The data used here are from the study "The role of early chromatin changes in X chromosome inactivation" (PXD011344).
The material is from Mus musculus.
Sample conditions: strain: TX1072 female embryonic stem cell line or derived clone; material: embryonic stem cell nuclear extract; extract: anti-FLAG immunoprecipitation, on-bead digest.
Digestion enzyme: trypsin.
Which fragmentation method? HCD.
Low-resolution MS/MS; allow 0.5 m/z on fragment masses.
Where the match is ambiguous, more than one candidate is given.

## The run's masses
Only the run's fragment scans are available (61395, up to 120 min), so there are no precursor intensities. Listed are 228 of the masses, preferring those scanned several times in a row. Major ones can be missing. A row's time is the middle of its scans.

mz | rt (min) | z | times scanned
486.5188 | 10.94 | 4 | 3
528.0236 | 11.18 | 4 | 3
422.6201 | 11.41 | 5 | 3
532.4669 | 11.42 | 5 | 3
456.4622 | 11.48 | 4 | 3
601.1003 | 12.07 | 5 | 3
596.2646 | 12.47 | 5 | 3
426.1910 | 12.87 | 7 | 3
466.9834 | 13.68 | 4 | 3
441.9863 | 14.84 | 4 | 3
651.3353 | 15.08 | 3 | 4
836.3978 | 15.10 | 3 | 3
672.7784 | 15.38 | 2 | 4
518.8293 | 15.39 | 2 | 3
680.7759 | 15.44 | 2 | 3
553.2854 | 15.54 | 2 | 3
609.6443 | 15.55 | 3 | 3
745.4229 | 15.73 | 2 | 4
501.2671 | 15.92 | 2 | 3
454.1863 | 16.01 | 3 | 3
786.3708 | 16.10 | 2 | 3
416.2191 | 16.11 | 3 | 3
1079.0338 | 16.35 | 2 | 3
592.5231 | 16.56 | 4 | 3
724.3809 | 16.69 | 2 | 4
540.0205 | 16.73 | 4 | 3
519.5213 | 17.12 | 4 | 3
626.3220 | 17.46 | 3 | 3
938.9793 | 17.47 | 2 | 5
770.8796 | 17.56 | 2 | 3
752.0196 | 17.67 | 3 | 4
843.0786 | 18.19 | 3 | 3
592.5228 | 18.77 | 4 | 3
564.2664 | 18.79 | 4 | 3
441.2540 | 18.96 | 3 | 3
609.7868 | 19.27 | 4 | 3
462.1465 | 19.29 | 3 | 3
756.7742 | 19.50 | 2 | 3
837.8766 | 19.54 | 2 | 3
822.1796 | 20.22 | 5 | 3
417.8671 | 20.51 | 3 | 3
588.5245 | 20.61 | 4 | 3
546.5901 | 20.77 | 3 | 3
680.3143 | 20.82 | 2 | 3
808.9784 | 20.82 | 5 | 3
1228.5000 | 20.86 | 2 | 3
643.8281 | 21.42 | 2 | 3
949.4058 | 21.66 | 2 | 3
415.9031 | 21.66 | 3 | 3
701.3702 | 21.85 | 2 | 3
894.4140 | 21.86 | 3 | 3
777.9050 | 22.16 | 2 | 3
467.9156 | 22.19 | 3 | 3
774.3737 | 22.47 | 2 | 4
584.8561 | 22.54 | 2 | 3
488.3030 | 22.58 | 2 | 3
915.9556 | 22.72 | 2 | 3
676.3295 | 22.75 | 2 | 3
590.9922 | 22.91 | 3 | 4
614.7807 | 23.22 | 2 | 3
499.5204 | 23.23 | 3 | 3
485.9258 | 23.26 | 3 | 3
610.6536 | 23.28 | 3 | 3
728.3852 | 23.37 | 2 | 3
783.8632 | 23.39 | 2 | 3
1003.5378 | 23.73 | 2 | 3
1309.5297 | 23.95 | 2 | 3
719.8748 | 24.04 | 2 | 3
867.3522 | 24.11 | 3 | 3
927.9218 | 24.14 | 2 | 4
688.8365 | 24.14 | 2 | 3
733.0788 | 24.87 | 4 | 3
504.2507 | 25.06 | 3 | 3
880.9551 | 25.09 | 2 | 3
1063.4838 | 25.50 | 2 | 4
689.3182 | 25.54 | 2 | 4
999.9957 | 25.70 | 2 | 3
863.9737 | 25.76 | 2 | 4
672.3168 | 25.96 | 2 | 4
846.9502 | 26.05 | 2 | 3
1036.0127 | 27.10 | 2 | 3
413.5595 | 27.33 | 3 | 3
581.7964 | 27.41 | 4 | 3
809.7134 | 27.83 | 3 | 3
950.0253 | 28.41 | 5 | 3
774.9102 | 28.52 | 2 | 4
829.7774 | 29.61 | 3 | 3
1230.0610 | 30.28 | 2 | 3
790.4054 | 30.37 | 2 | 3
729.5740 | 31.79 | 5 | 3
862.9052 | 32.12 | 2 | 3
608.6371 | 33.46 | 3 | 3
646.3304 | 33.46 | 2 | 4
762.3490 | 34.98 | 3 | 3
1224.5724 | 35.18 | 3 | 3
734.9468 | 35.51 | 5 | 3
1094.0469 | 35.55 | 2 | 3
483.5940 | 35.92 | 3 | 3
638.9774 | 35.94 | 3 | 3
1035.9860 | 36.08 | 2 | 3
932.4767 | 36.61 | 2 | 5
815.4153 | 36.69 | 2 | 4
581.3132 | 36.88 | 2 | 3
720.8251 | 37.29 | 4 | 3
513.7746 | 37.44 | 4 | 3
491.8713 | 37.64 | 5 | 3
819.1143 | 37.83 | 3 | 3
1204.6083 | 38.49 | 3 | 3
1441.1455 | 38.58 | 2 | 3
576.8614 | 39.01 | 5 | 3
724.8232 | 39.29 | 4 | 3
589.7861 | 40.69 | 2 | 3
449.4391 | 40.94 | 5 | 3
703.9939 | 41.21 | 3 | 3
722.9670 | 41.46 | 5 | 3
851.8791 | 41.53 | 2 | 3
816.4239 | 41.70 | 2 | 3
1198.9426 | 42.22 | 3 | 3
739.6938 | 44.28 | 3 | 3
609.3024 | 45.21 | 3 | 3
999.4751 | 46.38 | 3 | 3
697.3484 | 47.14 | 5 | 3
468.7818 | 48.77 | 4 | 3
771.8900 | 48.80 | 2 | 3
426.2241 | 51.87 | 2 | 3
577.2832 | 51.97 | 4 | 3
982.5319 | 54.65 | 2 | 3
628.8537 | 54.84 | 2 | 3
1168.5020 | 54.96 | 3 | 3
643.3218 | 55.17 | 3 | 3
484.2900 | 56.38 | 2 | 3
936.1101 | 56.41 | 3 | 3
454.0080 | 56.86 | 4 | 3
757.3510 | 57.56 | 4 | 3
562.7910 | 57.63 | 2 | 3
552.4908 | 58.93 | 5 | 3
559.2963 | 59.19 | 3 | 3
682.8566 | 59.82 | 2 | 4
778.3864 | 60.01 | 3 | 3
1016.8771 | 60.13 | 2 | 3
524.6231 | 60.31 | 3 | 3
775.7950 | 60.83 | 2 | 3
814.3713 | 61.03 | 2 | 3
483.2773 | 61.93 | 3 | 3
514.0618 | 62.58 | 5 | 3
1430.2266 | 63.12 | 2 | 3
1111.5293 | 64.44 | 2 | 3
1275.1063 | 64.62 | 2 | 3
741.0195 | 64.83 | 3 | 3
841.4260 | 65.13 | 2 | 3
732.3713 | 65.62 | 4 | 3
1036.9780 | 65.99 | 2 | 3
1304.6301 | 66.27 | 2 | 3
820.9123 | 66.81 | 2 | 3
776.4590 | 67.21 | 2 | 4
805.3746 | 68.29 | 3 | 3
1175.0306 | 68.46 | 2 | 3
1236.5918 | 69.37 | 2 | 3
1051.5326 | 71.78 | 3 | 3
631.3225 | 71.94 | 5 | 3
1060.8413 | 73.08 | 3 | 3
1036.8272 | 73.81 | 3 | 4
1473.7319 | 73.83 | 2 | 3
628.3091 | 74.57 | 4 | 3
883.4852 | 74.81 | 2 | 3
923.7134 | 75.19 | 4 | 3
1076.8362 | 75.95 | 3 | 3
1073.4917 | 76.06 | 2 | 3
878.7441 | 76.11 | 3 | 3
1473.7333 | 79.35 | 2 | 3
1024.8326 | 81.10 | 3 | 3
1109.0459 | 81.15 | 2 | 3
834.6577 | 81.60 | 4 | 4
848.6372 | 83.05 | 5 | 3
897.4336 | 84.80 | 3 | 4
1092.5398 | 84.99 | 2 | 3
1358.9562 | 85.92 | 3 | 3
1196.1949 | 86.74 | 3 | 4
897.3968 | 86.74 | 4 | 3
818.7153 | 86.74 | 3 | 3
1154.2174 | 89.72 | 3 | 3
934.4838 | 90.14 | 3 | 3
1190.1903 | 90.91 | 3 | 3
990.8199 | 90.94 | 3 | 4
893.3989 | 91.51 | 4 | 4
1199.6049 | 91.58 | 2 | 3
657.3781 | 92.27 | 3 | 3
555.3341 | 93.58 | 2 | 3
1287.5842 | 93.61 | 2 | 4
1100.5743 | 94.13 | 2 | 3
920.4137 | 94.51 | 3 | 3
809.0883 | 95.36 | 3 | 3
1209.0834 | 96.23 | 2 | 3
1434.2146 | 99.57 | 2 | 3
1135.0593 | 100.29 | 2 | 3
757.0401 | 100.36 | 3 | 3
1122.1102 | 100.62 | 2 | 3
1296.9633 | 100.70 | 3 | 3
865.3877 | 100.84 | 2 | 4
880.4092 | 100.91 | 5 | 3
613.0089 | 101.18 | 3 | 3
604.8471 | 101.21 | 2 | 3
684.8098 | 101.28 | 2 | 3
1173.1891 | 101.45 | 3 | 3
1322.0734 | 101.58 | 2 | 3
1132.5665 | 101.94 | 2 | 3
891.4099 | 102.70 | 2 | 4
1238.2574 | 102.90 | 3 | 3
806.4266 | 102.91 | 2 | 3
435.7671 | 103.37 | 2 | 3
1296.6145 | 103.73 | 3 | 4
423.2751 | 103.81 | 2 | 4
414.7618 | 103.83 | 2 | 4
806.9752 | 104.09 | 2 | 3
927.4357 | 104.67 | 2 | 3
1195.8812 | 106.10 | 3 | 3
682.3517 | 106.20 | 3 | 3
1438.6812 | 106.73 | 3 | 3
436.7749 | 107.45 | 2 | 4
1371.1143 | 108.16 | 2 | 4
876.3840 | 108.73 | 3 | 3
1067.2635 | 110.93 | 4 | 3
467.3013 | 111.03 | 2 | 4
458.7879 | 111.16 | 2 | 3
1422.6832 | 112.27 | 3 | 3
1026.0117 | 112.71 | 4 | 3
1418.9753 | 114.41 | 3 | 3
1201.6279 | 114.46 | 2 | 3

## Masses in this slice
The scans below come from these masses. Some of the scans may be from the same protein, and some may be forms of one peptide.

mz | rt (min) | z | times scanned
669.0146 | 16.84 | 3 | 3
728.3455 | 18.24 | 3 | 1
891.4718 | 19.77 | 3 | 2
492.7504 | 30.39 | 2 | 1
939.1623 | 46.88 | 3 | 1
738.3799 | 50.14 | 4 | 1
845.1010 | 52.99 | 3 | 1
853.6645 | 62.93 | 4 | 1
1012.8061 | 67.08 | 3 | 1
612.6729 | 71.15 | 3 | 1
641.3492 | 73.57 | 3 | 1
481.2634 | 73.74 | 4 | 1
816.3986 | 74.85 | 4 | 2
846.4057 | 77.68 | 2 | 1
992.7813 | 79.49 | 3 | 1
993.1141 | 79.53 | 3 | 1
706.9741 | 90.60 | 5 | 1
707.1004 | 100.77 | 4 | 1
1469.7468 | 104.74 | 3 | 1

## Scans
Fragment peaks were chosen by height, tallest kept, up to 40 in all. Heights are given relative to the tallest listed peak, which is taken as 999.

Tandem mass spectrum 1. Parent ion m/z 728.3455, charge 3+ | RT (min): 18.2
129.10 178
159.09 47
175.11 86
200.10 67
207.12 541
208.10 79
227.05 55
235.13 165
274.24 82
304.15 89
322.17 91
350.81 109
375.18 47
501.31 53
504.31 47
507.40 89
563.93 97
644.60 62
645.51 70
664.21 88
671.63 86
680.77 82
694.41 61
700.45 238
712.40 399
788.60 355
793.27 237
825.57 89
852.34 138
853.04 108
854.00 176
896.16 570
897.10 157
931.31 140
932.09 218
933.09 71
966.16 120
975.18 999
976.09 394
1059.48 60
Labelled peaks: y1 +R at 175.11, y2 +V at 274.24, y4 +TE at 504.31, y6 +PV at 700.45, y6^2+ at 350.81, y12^2+ at 694.41, y14^2+ +ST at 788.60, y15^2+ +Q at 852.34, y16^2+ +S at 896.16, y17^2+ +A at 931.31, y18^2+ +S at 975.18, b2 +SF at 235.13, b3 +S at 322.17, y18-H2O^2+ at 966.16, b3-H2O at 304.15, b4-H2O at 375.18, a2 at 207.12
Candidate peptides:
1. SFSASQSTDREEASPVTEVR | 0.99
From: Zinc finger and BTB domain containing 21 (Zbtb21, E9Q444)

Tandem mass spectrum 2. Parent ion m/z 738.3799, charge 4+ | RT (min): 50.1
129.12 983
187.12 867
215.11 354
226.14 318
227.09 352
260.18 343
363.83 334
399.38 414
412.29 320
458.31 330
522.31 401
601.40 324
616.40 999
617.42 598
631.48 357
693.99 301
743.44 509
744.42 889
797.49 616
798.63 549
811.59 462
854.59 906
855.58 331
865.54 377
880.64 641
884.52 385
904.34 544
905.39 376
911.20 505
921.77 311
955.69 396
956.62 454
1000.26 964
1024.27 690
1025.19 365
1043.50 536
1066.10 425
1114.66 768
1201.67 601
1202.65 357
Labelled peaks: y4 at 458.31, y6 +GT at 616.40, y7 +Q at 744.42, y12 at 1201.67, y14^2+ +GK at 693.99, y17^2+ +SSF at 854.59, y18^2+ +L at 911.20, y20^2+ +PE at 1024.27, y26^3+ at 921.77, b8 at 904.34, b15^2+ at 811.59, b8 isotope at 905.39, y12 isotope at 1202.65
Candidate peptides:
1. STENVNKMPELSSFGKPSSSVQGTGLIR | 0.90
From: Rho GTPase-activating protein 12 (Arhgap12, Q8C0D4)

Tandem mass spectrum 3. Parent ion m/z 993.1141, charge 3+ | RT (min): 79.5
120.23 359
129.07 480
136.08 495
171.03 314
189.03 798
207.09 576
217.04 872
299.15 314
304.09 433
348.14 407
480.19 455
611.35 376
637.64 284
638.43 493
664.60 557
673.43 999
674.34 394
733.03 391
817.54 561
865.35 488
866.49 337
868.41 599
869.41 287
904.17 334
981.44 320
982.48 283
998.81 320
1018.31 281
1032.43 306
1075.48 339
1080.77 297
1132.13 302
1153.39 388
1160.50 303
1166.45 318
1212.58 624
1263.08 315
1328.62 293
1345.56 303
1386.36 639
Labelled peaks: y2 +TS at 207.09, y9 at 981.44, b2 +ST at 189.03, b4 +QY at 480.19, b5 +M at 611.35, b10^2+ at 637.64, b11 +A at 1345.56, b11^2+ at 673.43, b16^2+ at 998.81, b20^2+ at 1212.58, b21^2+ +T at 1263.08, b22^2+ +M at 1328.62, b23^2+ +D at 1386.36, b2-H2O at 171.03, b3-H2O at 299.15, y8 or b7 at 868.41, imm. F at 120.23, imm. Y at 136.08
Candidate peptides:
1. STQYMKEYQDAFLFN(+0.98)ELKGETMDTS | 0.30
2. STQYMKEYQ(+0.98)DAFLFNELKGETMDTS | 0.10
The site of the modification is ambiguous.
From: RuvB-like 2 (Ruvbl2, Q9WTM5), if the peptide is right

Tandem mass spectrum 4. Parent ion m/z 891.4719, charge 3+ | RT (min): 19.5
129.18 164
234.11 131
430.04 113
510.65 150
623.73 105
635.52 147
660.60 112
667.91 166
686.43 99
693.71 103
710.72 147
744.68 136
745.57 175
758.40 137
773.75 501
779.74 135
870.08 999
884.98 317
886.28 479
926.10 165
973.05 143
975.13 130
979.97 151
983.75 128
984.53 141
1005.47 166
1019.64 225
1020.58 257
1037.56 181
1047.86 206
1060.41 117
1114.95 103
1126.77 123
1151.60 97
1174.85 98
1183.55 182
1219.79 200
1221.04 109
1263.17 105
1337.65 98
Labelled peaks: y2 +SK at 234.11, y10 at 1019.64, y13^2+ +PM(+15.99)A at 667.91, y15^2+ +PG at 744.68, y16^2+ +G at 773.75, y20^2+ at 975.13, b11 at 1126.77, b12 +G at 1183.55, b14 +PG at 1337.65, b21^2+ at 1037.56, b23^2+ +PG at 1114.95, b25^2+ +PL at 1219.79, b26^2+ +S at 1263.17, y1-H2O at 129.18, y25-H2O^2+ at 1221.04, b14-H2O^2+ at 660.60, precursor-H2O^3+ at 884.98
Candidate peptides:
1. IVAERPGTNSTGPGPM(+15.99)APPRAPGPLSK selected as M+1 | 0.90
From: Transcription intermediary factor 1-beta (Trim28, Q62318)

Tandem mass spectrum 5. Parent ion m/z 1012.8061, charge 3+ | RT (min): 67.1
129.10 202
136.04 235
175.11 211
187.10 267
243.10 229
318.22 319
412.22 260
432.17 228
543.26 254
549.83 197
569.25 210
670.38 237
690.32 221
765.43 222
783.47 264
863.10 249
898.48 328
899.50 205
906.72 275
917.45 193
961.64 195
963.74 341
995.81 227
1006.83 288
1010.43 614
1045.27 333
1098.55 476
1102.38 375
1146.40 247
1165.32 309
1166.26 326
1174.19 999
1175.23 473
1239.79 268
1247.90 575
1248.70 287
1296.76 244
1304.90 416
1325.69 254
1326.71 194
Labelled peaks: y3 +NGK at 318.22, y4 +N at 432.17, y5 +H at 569.25, y6 +T at 670.38, y7 +L at 783.47, y8 +D at 898.48, y10 +SL at 1098.55, y10^2+ at 549.83, y12 +NL at 1325.69, y16^2+ at 863.10, y17^2+ +S at 906.72, y18^2+ +N at 963.74, y19^2+ +Y at 1045.27, y20^2+ +N at 1102.38, y22^2+ +GS at 1174.19, y23^2+ +F at 1247.90, y24^2+ +N at 1304.90, b2 +DA at 187.10, b5 +NQN at 543.26, b6 +F at 690.32, y1-H2O at 129.10, y7-H2O at 765.43, y22-H2O^2+ at 1165.32, b4-NH3 at 412.22, precursor-H2O^3+ at 1006.83, imm. Y at 136.04, y8 isotope at 899.50, y12 isotope at 1326.71
Candidate peptides:
1. DANQNFGSNYNSGQTLNLSLDLTHNNGK | 0.99
From: Rho GTPase-activating protein 12 (Arhgap12, Q8C0D4)

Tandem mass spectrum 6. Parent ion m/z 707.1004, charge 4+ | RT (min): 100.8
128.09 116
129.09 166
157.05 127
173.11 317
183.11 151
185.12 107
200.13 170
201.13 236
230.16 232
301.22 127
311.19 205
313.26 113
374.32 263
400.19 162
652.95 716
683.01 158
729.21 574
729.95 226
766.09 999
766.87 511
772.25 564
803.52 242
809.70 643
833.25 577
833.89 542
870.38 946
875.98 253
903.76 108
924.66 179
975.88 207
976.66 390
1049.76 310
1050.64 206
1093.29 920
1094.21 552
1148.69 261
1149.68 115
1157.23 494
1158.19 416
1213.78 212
Labelled peaks: y6^2+ at 374.32, y11^2+ at 683.01, y13^2+ +KI at 803.52, y15^2+ +LE at 924.66, y16^2+ +C at 975.88, y17^2+ +F at 1049.76, y18^2+ +S at 1093.29, y18^3+ at 729.21, y19^2+ +Q at 1157.23, y20^2+ +I at 1213.78, y20^3+ at 809.70, y21^3+ +A at 833.25, y22^3+ +Q at 875.98, b2 +VT at 201.13, b4 +QA at 400.19, y1-H2O at 157.05, b2-H2O at 183.11, b3-H2O at 311.19, a2 at 173.11, a3 at 301.22
Candidate peptides:
1. VTQAIQSFCLEKIEEMLDSAERER | 0.99
From: Double-strand break repair protein MRE11 (Mre11, Q61216)

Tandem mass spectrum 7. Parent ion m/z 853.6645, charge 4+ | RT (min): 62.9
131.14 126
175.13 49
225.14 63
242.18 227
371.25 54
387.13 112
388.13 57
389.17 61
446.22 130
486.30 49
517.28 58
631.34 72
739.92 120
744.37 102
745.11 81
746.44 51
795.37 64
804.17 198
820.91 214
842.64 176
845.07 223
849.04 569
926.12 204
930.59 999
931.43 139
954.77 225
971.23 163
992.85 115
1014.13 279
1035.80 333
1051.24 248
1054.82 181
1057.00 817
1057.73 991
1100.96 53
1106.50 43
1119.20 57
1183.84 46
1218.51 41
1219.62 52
Labelled peaks: -
Candidate peptides: not identified

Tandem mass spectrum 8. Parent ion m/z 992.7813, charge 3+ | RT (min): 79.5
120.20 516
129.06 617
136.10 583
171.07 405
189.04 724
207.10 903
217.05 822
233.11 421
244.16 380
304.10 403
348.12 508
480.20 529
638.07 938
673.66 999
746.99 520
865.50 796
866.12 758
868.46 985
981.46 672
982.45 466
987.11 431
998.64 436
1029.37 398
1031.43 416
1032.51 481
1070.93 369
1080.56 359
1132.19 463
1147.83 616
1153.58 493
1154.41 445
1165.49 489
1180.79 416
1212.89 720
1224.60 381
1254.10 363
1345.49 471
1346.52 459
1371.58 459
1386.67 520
Labelled peaks: y2 +TS at 207.10, y9 at 981.46, y11 +NE at 1224.60, y12 +F at 1371.58, b2 +ST at 189.04, b4 +QY at 480.20, b8 at 1031.43, b10^2+ +QD at 638.07, b11 +A at 1345.49, b12^2+ +F at 746.99, b16^2+ at 998.64, b19^2+ +LKG at 1147.83, b2-H2O at 171.07, y8 or b7 at 868.46, precursor-H2O^3+ at 987.11, imm. F at 120.20, imm. Y at 136.10, y9 isotope at 982.45, b11 isotope at 1346.52
Candidate peptides:
1. STQYMKEYQDAFLFNELKGETMDTS | 0.99
From: RuvB-like 2 (Ruvbl2, Q9WTM5)

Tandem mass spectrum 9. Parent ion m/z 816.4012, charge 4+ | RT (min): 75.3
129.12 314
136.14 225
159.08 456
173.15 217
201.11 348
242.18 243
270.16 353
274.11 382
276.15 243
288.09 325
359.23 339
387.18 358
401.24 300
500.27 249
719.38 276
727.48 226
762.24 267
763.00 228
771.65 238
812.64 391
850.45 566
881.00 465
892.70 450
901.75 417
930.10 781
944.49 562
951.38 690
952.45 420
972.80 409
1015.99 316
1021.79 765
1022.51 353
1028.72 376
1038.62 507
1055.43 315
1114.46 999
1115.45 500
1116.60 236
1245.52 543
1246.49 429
Labelled peaks: y6 at 719.38, y8 +PQ at 944.49, y12^2+ at 727.48, y14^2+ +GL at 812.64, y23^3+ at 881.00, y24^3+ +F at 930.10, y25^3+ +Q at 972.80, y26^3+ +F at 1021.79, b2 +VT at 201.11, b18^2+ at 1022.51, a2 at 173.15, imm. Y at 136.14
Candidate peptides:
1. VTFQFSYGTKETSYGLSFFKPQPGNFER | 0.90
From: Sorting and assembly machinery component 50 homolog (Samm50, Q8BGH2)

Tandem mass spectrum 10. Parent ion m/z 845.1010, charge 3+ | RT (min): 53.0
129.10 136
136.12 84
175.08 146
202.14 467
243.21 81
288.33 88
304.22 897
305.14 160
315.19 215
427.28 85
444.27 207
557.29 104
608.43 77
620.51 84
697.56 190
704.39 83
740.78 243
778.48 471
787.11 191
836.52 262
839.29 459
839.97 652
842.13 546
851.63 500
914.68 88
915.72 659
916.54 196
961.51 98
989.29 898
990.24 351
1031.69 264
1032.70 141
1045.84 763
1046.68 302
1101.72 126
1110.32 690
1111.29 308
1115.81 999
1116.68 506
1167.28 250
Labelled peaks: y1 +R at 175.08, y3 +LR at 444.27, y15^2+ at 915.72, b6 at 704.39, b18^2+ at 1045.84, y3-NH3 at 427.28, a3 at 315.19, y4 or b5 at 557.29, b20^3+ or b7-H2O at 787.11, y16^2+ or b17^2+ at 989.29, precursor-H2O^3+ at 839.29, imm. Y at 136.12
Candidate peptides:
1. ENVVDFTTRYMDYSVGVLLRR | 0.40
From: Glutamate receptor ionotropic, delta-2 (Grid2, Q61625), if the peptide is right

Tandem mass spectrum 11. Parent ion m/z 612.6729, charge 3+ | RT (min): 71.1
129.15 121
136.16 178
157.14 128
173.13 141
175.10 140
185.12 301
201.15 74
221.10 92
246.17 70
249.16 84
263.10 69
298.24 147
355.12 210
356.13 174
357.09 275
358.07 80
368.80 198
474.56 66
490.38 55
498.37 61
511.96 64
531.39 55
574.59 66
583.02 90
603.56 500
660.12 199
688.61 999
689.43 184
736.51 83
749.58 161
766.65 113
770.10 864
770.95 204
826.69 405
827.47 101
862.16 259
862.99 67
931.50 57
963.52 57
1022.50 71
Labelled peaks: y1 +R at 175.10, y5 at 736.51, y5^2+ at 368.80, y8^2+ +IPD at 531.39, y10^2+ +GS at 603.56, y11^2+ +L at 660.12, y12^2+ +G at 688.61, y13^2+ +Y at 770.10, y14^2+ +L at 826.69, y15^2+ +A at 862.16, b2 +LA at 185.12, b3 +L at 298.24, y7-NH3 at 931.50, a5 at 490.38, a2 or y1-H2O at 157.14, imm. Y at 136.16
Candidate peptides:
1. LALYGLGSIPDERLYR | 0.99
From: Double-strand break repair protein MRE11 (Mre11, Q61216)

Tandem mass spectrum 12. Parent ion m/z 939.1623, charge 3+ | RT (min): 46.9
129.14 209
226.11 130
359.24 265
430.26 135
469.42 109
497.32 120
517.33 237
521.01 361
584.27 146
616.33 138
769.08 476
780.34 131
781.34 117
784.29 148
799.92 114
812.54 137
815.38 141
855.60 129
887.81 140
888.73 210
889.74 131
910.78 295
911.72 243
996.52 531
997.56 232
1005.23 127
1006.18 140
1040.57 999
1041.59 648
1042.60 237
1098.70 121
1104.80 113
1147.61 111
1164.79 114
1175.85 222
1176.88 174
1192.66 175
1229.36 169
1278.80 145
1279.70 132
Labelled peaks: y3 +PSR at 359.24, y4 +A at 430.26, y5 +S at 517.33, y6 +V at 616.33, y8 +QA at 815.38, y10 +PQ at 1040.57, y10^2+ at 521.01, y15^2+ at 769.08, y16^2+ +S at 812.54, y18^2+ +PV at 910.78, b9 at 996.52, b11 +PV at 1192.66, b17^2+ at 888.73, b24^2+ at 1229.36, b9 isotope at 997.56, y10 isotope at 1041.59
Candidate peptides:
1. AALQQKENLPVSPDGNLPQQAVSAPSR | 0.90
From: Apoptosis-stimulating of p53 protein 2 (Tp53bp2, Q8CG79)

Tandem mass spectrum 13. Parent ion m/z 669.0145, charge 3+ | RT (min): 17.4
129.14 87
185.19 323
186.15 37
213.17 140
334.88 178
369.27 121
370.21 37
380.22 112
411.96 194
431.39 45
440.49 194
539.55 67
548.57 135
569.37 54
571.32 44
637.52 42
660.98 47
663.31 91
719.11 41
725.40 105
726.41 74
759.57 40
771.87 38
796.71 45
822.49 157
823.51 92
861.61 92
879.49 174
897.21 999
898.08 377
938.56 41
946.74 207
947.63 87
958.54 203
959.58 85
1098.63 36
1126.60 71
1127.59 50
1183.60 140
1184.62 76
Labelled peaks: y3 +PPR at 369.27, y5 +MA at 571.32, y6^2+ +P at 334.88, y7 +G at 725.40, y8 +P at 822.49, y8^2+ at 411.96, y9 +G at 879.49, y15^2+ at 719.11, y17^2+ +ER at 861.61, y18^2+ +A at 897.21, y19^2+ +V at 946.74, b2 +IV at 213.17, b5 +AER at 569.37, b9 at 938.56, b11 +ST at 1126.60, b12 +G at 1183.60, a2 at 185.19, y9^2+ or y4 at 440.49, precursor-H2O^3+ at 663.31, y3 isotope at 370.21, y8 isotope at 823.51, b11 isotope at 1127.59, b12 isotope at 1184.62
Candidate peptides:
1. IVAERPGTNSTGPGPMAPPR | 0.99
From: Transcription intermediary factor 1-beta (Trim28, Q62318)

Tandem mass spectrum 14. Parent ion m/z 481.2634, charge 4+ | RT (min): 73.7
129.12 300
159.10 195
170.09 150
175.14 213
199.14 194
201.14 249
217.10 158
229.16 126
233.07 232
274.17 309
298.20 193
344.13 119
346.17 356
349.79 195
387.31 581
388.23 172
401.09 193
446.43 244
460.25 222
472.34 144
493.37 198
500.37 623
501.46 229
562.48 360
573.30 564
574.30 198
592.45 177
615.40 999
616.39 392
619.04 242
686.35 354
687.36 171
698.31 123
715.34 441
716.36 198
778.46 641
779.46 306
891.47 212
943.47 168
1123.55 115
Labelled peaks: y3 +KAK at 346.17, y4 +F at 493.37, y7 +GEV at 778.46, y8 +I at 891.47, y8^2+ at 446.43, y8^3+ at 298.20, y10 +CE at 1123.55, y10^2+ at 562.48, y11^2+ +I at 619.04, b4 at 460.25, b5 +I at 573.30, b6 +I at 686.35, b13^2+ at 715.34, y1-H2O at 129.12, y2-NH3 at 201.14, y5 or b11-H2O^2+ at 592.45, b5 isotope at 574.30, b6 isotope at 687.36, y7 isotope at 779.46
Candidate peptides:
1. TKDDIIICEIGEVFKAK | 0.99
From: Sorting and assembly machinery component 50 homolog (Samm50, Q8BGH2)

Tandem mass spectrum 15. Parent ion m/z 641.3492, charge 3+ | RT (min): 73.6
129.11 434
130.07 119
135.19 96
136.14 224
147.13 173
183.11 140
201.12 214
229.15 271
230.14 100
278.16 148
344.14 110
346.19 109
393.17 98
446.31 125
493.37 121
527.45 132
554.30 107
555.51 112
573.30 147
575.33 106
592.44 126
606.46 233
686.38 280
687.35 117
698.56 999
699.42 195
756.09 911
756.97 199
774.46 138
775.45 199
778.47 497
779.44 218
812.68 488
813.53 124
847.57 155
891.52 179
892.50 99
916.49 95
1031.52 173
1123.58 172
Same neutral mass as scan 14, in a different charge state and at about the same time. The peaks in common include that scan's b5, b6, y3, y4, y7, y8, y8^2+ and y10.
Labelled peaks: y1 +K at 147.13, y3 +KA at 346.19, y4 +F at 493.37, y5 +V at 592.44, y7 +GE at 778.47, y8 +I at 891.52, y8^2+ at 446.31, y10 +CE at 1123.58, b5 at 573.30, b6 +I at 686.38, b9 +ICE at 1031.52, y1-H2O at 129.11, y2-NH3 at 201.12, y5-NH3 at 575.33, b6 isotope at 687.35, y7 isotope at 779.44, y8 isotope at 892.50
Candidate peptides:
1. TKDDIIICEIGEVFKAK | 0.99
From: Sorting and assembly machinery component 50 homolog (Samm50, Q8BGH2)

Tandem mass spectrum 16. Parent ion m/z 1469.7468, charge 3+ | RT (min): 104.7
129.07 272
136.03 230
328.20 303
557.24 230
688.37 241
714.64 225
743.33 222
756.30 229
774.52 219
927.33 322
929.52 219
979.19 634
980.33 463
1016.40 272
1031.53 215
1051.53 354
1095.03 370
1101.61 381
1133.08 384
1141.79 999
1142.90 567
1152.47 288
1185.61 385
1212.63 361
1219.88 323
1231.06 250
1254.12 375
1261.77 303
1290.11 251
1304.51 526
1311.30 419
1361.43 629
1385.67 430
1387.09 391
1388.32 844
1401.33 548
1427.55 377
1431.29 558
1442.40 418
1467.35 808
Labelled peaks: -
Candidate peptides: no peptide assigned

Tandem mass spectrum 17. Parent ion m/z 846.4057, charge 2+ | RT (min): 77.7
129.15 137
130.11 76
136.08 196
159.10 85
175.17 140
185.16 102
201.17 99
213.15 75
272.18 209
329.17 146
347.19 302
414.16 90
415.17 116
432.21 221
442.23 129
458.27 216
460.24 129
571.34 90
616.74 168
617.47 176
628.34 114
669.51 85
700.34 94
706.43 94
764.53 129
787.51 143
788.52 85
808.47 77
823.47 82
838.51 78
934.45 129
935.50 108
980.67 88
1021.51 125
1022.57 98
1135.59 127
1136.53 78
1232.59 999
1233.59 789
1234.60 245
Labelled peaks: y1 +R at 175.17, y2 +P at 272.18, y3 +W at 458.27, y4 +I at 571.34, y5 +E at 700.34, y6 +S at 787.51, y7 +F at 934.45, y8 +S at 1021.51, y9 +N at 1135.59, y10 +P at 1232.59, y10^2+ at 616.74, b4 at 347.19, b5 +L at 460.24, b12 at 1234.60, b4-H2O at 329.17, b5-H2O at 442.23, a5 at 432.21, imm. W at 159.10, y6 isotope at 788.52, y8 isotope at 1022.57, y9 isotope at 1136.53, y10 isotope at 1233.59
Candidate peptides:
1. SGSDLPNSFSEIWPR | 0.99
From: Sororin (Cdca5, Q9CPY3)

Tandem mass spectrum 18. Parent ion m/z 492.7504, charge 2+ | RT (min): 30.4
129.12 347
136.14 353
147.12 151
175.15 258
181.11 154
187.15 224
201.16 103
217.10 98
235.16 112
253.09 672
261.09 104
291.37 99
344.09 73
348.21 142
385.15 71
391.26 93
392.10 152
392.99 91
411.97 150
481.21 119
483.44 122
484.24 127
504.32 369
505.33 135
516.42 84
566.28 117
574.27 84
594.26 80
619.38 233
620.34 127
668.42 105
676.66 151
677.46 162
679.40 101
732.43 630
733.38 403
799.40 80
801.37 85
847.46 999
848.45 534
Labelled peaks: y1 +R at 175.15, y3 +IC at 391.26, y4 +L at 504.32, y5 +D at 619.38, y6 +L at 732.43, y7 +D at 847.46, b2 +HD at 253.09, b4 +LD at 481.21, b5 +L at 594.26, y2-NH3 at 261.09, b2-H2O at 235.16, b3-H2O at 348.21, a5 at 566.28, a6 at 679.40, y4 isotope at 505.33, y7 isotope at 848.45
Candidate peptides:
1. HDLDLICR | 0.99
From: Serine/threonine-protein phosphatase PP1-alpha catalytic subunit (Ppp1ca, P62137) (or a close relative)

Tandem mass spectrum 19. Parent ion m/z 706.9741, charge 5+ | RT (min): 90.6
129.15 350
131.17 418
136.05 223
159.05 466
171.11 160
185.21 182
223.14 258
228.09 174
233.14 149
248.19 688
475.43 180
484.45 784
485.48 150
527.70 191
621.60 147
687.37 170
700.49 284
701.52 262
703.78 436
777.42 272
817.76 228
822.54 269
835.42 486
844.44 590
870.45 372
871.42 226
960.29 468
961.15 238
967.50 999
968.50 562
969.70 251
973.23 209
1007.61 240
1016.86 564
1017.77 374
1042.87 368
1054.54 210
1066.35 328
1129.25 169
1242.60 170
Labelled peaks: y2 +TK at 248.19, y7 at 870.45, y8 +P at 967.50, y8^2+ at 484.45, y9 +S at 1054.54, y9^2+ at 527.70, y11 +ST at 1242.60, y22^3+ at 835.42, b2 +GT at 159.05, b31^3+ at 1129.25, y1-H2O at 129.15, b3-H2O at 228.09, a2 at 131.17, precursor-H2O^5+ at 703.78, imm. Y at 136.05, y7 isotope at 871.42, y8 isotope at 968.50
Candidate peptides:
1. GTSYQSPHGIPIDLLDRLLIVSTSPYSEKDTK | 0.90
From: RuvB-like 2 (Ruvbl2, Q9WTM5)

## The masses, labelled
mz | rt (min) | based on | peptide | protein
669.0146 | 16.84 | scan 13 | IVAERPGTNSTGPGPMAPPR | Trim28
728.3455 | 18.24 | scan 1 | SFSASQSTDREEASPVTEVR | Zbtb21
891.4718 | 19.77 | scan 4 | IVAERPGTNSTGPGPM(+15.99)APPRAPGPLSK selected as M+1 | Trim28
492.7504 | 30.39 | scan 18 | HDLDLICR | Ppp1ca (or a close relative)
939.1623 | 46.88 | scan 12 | AALQQKENLPVSPDGNLPQQAVSAPSR | Tp53bp2
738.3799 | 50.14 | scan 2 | STENVNKMPELSSFGKPSSSVQGTGLIR | Arhgap12
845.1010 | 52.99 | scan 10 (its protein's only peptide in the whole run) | ENVVDFTTRYMDYSVGVLLRR (only a guess) | Grid2, if the peptide is right (rests on one peptide)
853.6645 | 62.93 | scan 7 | unlabelled | -
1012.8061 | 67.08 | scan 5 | DANQNFGSNYNSGQTLNLSLDLTHNNGK | Arhgap12
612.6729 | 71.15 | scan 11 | LALYGLGSIPDERLYR | Mre11
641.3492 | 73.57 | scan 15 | TKDDIIICEIGEVFKAK | Samm50
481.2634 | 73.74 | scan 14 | TKDDIIICEIGEVFKAK | Samm50
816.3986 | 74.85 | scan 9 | VTFQFSYGTKETSYGLSFFKPQPGNFER | Samm50
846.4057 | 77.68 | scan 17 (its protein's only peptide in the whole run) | SGSDLPNSFSEIWPR | Cdca5 (rests on one peptide)
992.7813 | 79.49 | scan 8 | STQYMKEYQDAFLFNELKGETMDTS | Ruvbl2
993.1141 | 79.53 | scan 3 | STQYMKEYQDAFLFN(+0.98)ELKGETMDTS (only a guess) | Ruvbl2, if the peptide is right
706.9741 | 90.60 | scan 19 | GTSYQSPHGIPIDLLDRLLIVSTSPYSEKDTK | Ruvbl2
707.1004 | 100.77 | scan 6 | VTQAIQSFCLEKIEEMLDSAERER | Mre11
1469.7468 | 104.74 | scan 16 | unlabelled | -

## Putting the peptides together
- Scans 2 and 5: 2 peptides of Rho GTPase-activating protein 12 (Arhgap12, Q8C0D4). These scans cover residues 101-156 of its 838 residues.
- Scans 4 and 13: 2 peptides of Transcription intermediary factor 1-beta (Trim28, Q62318). These scans cover residues 409-435 of its 834 residues.
- Scans 6 and 11: 2 peptides of Double-strand break repair protein MRE11 (Mre11, Q61216). These scans cover residues 176-191 and 328-351 of its 706 residues.
- Scans 8 and 19: 2 peptides of RuvB-like 2 (Ruvbl2, Q9WTM5). These scans cover residues 337-368 and 439-463 of its 463 residues. Scan 3 may belong here too.
- Scans 9, 14 and 15: 2 peptides of Sorting and assembly machinery component 50 homolog (Samm50, Q8BGH2). These scans cover residues 58-74 and 159-186 of its 469 residues.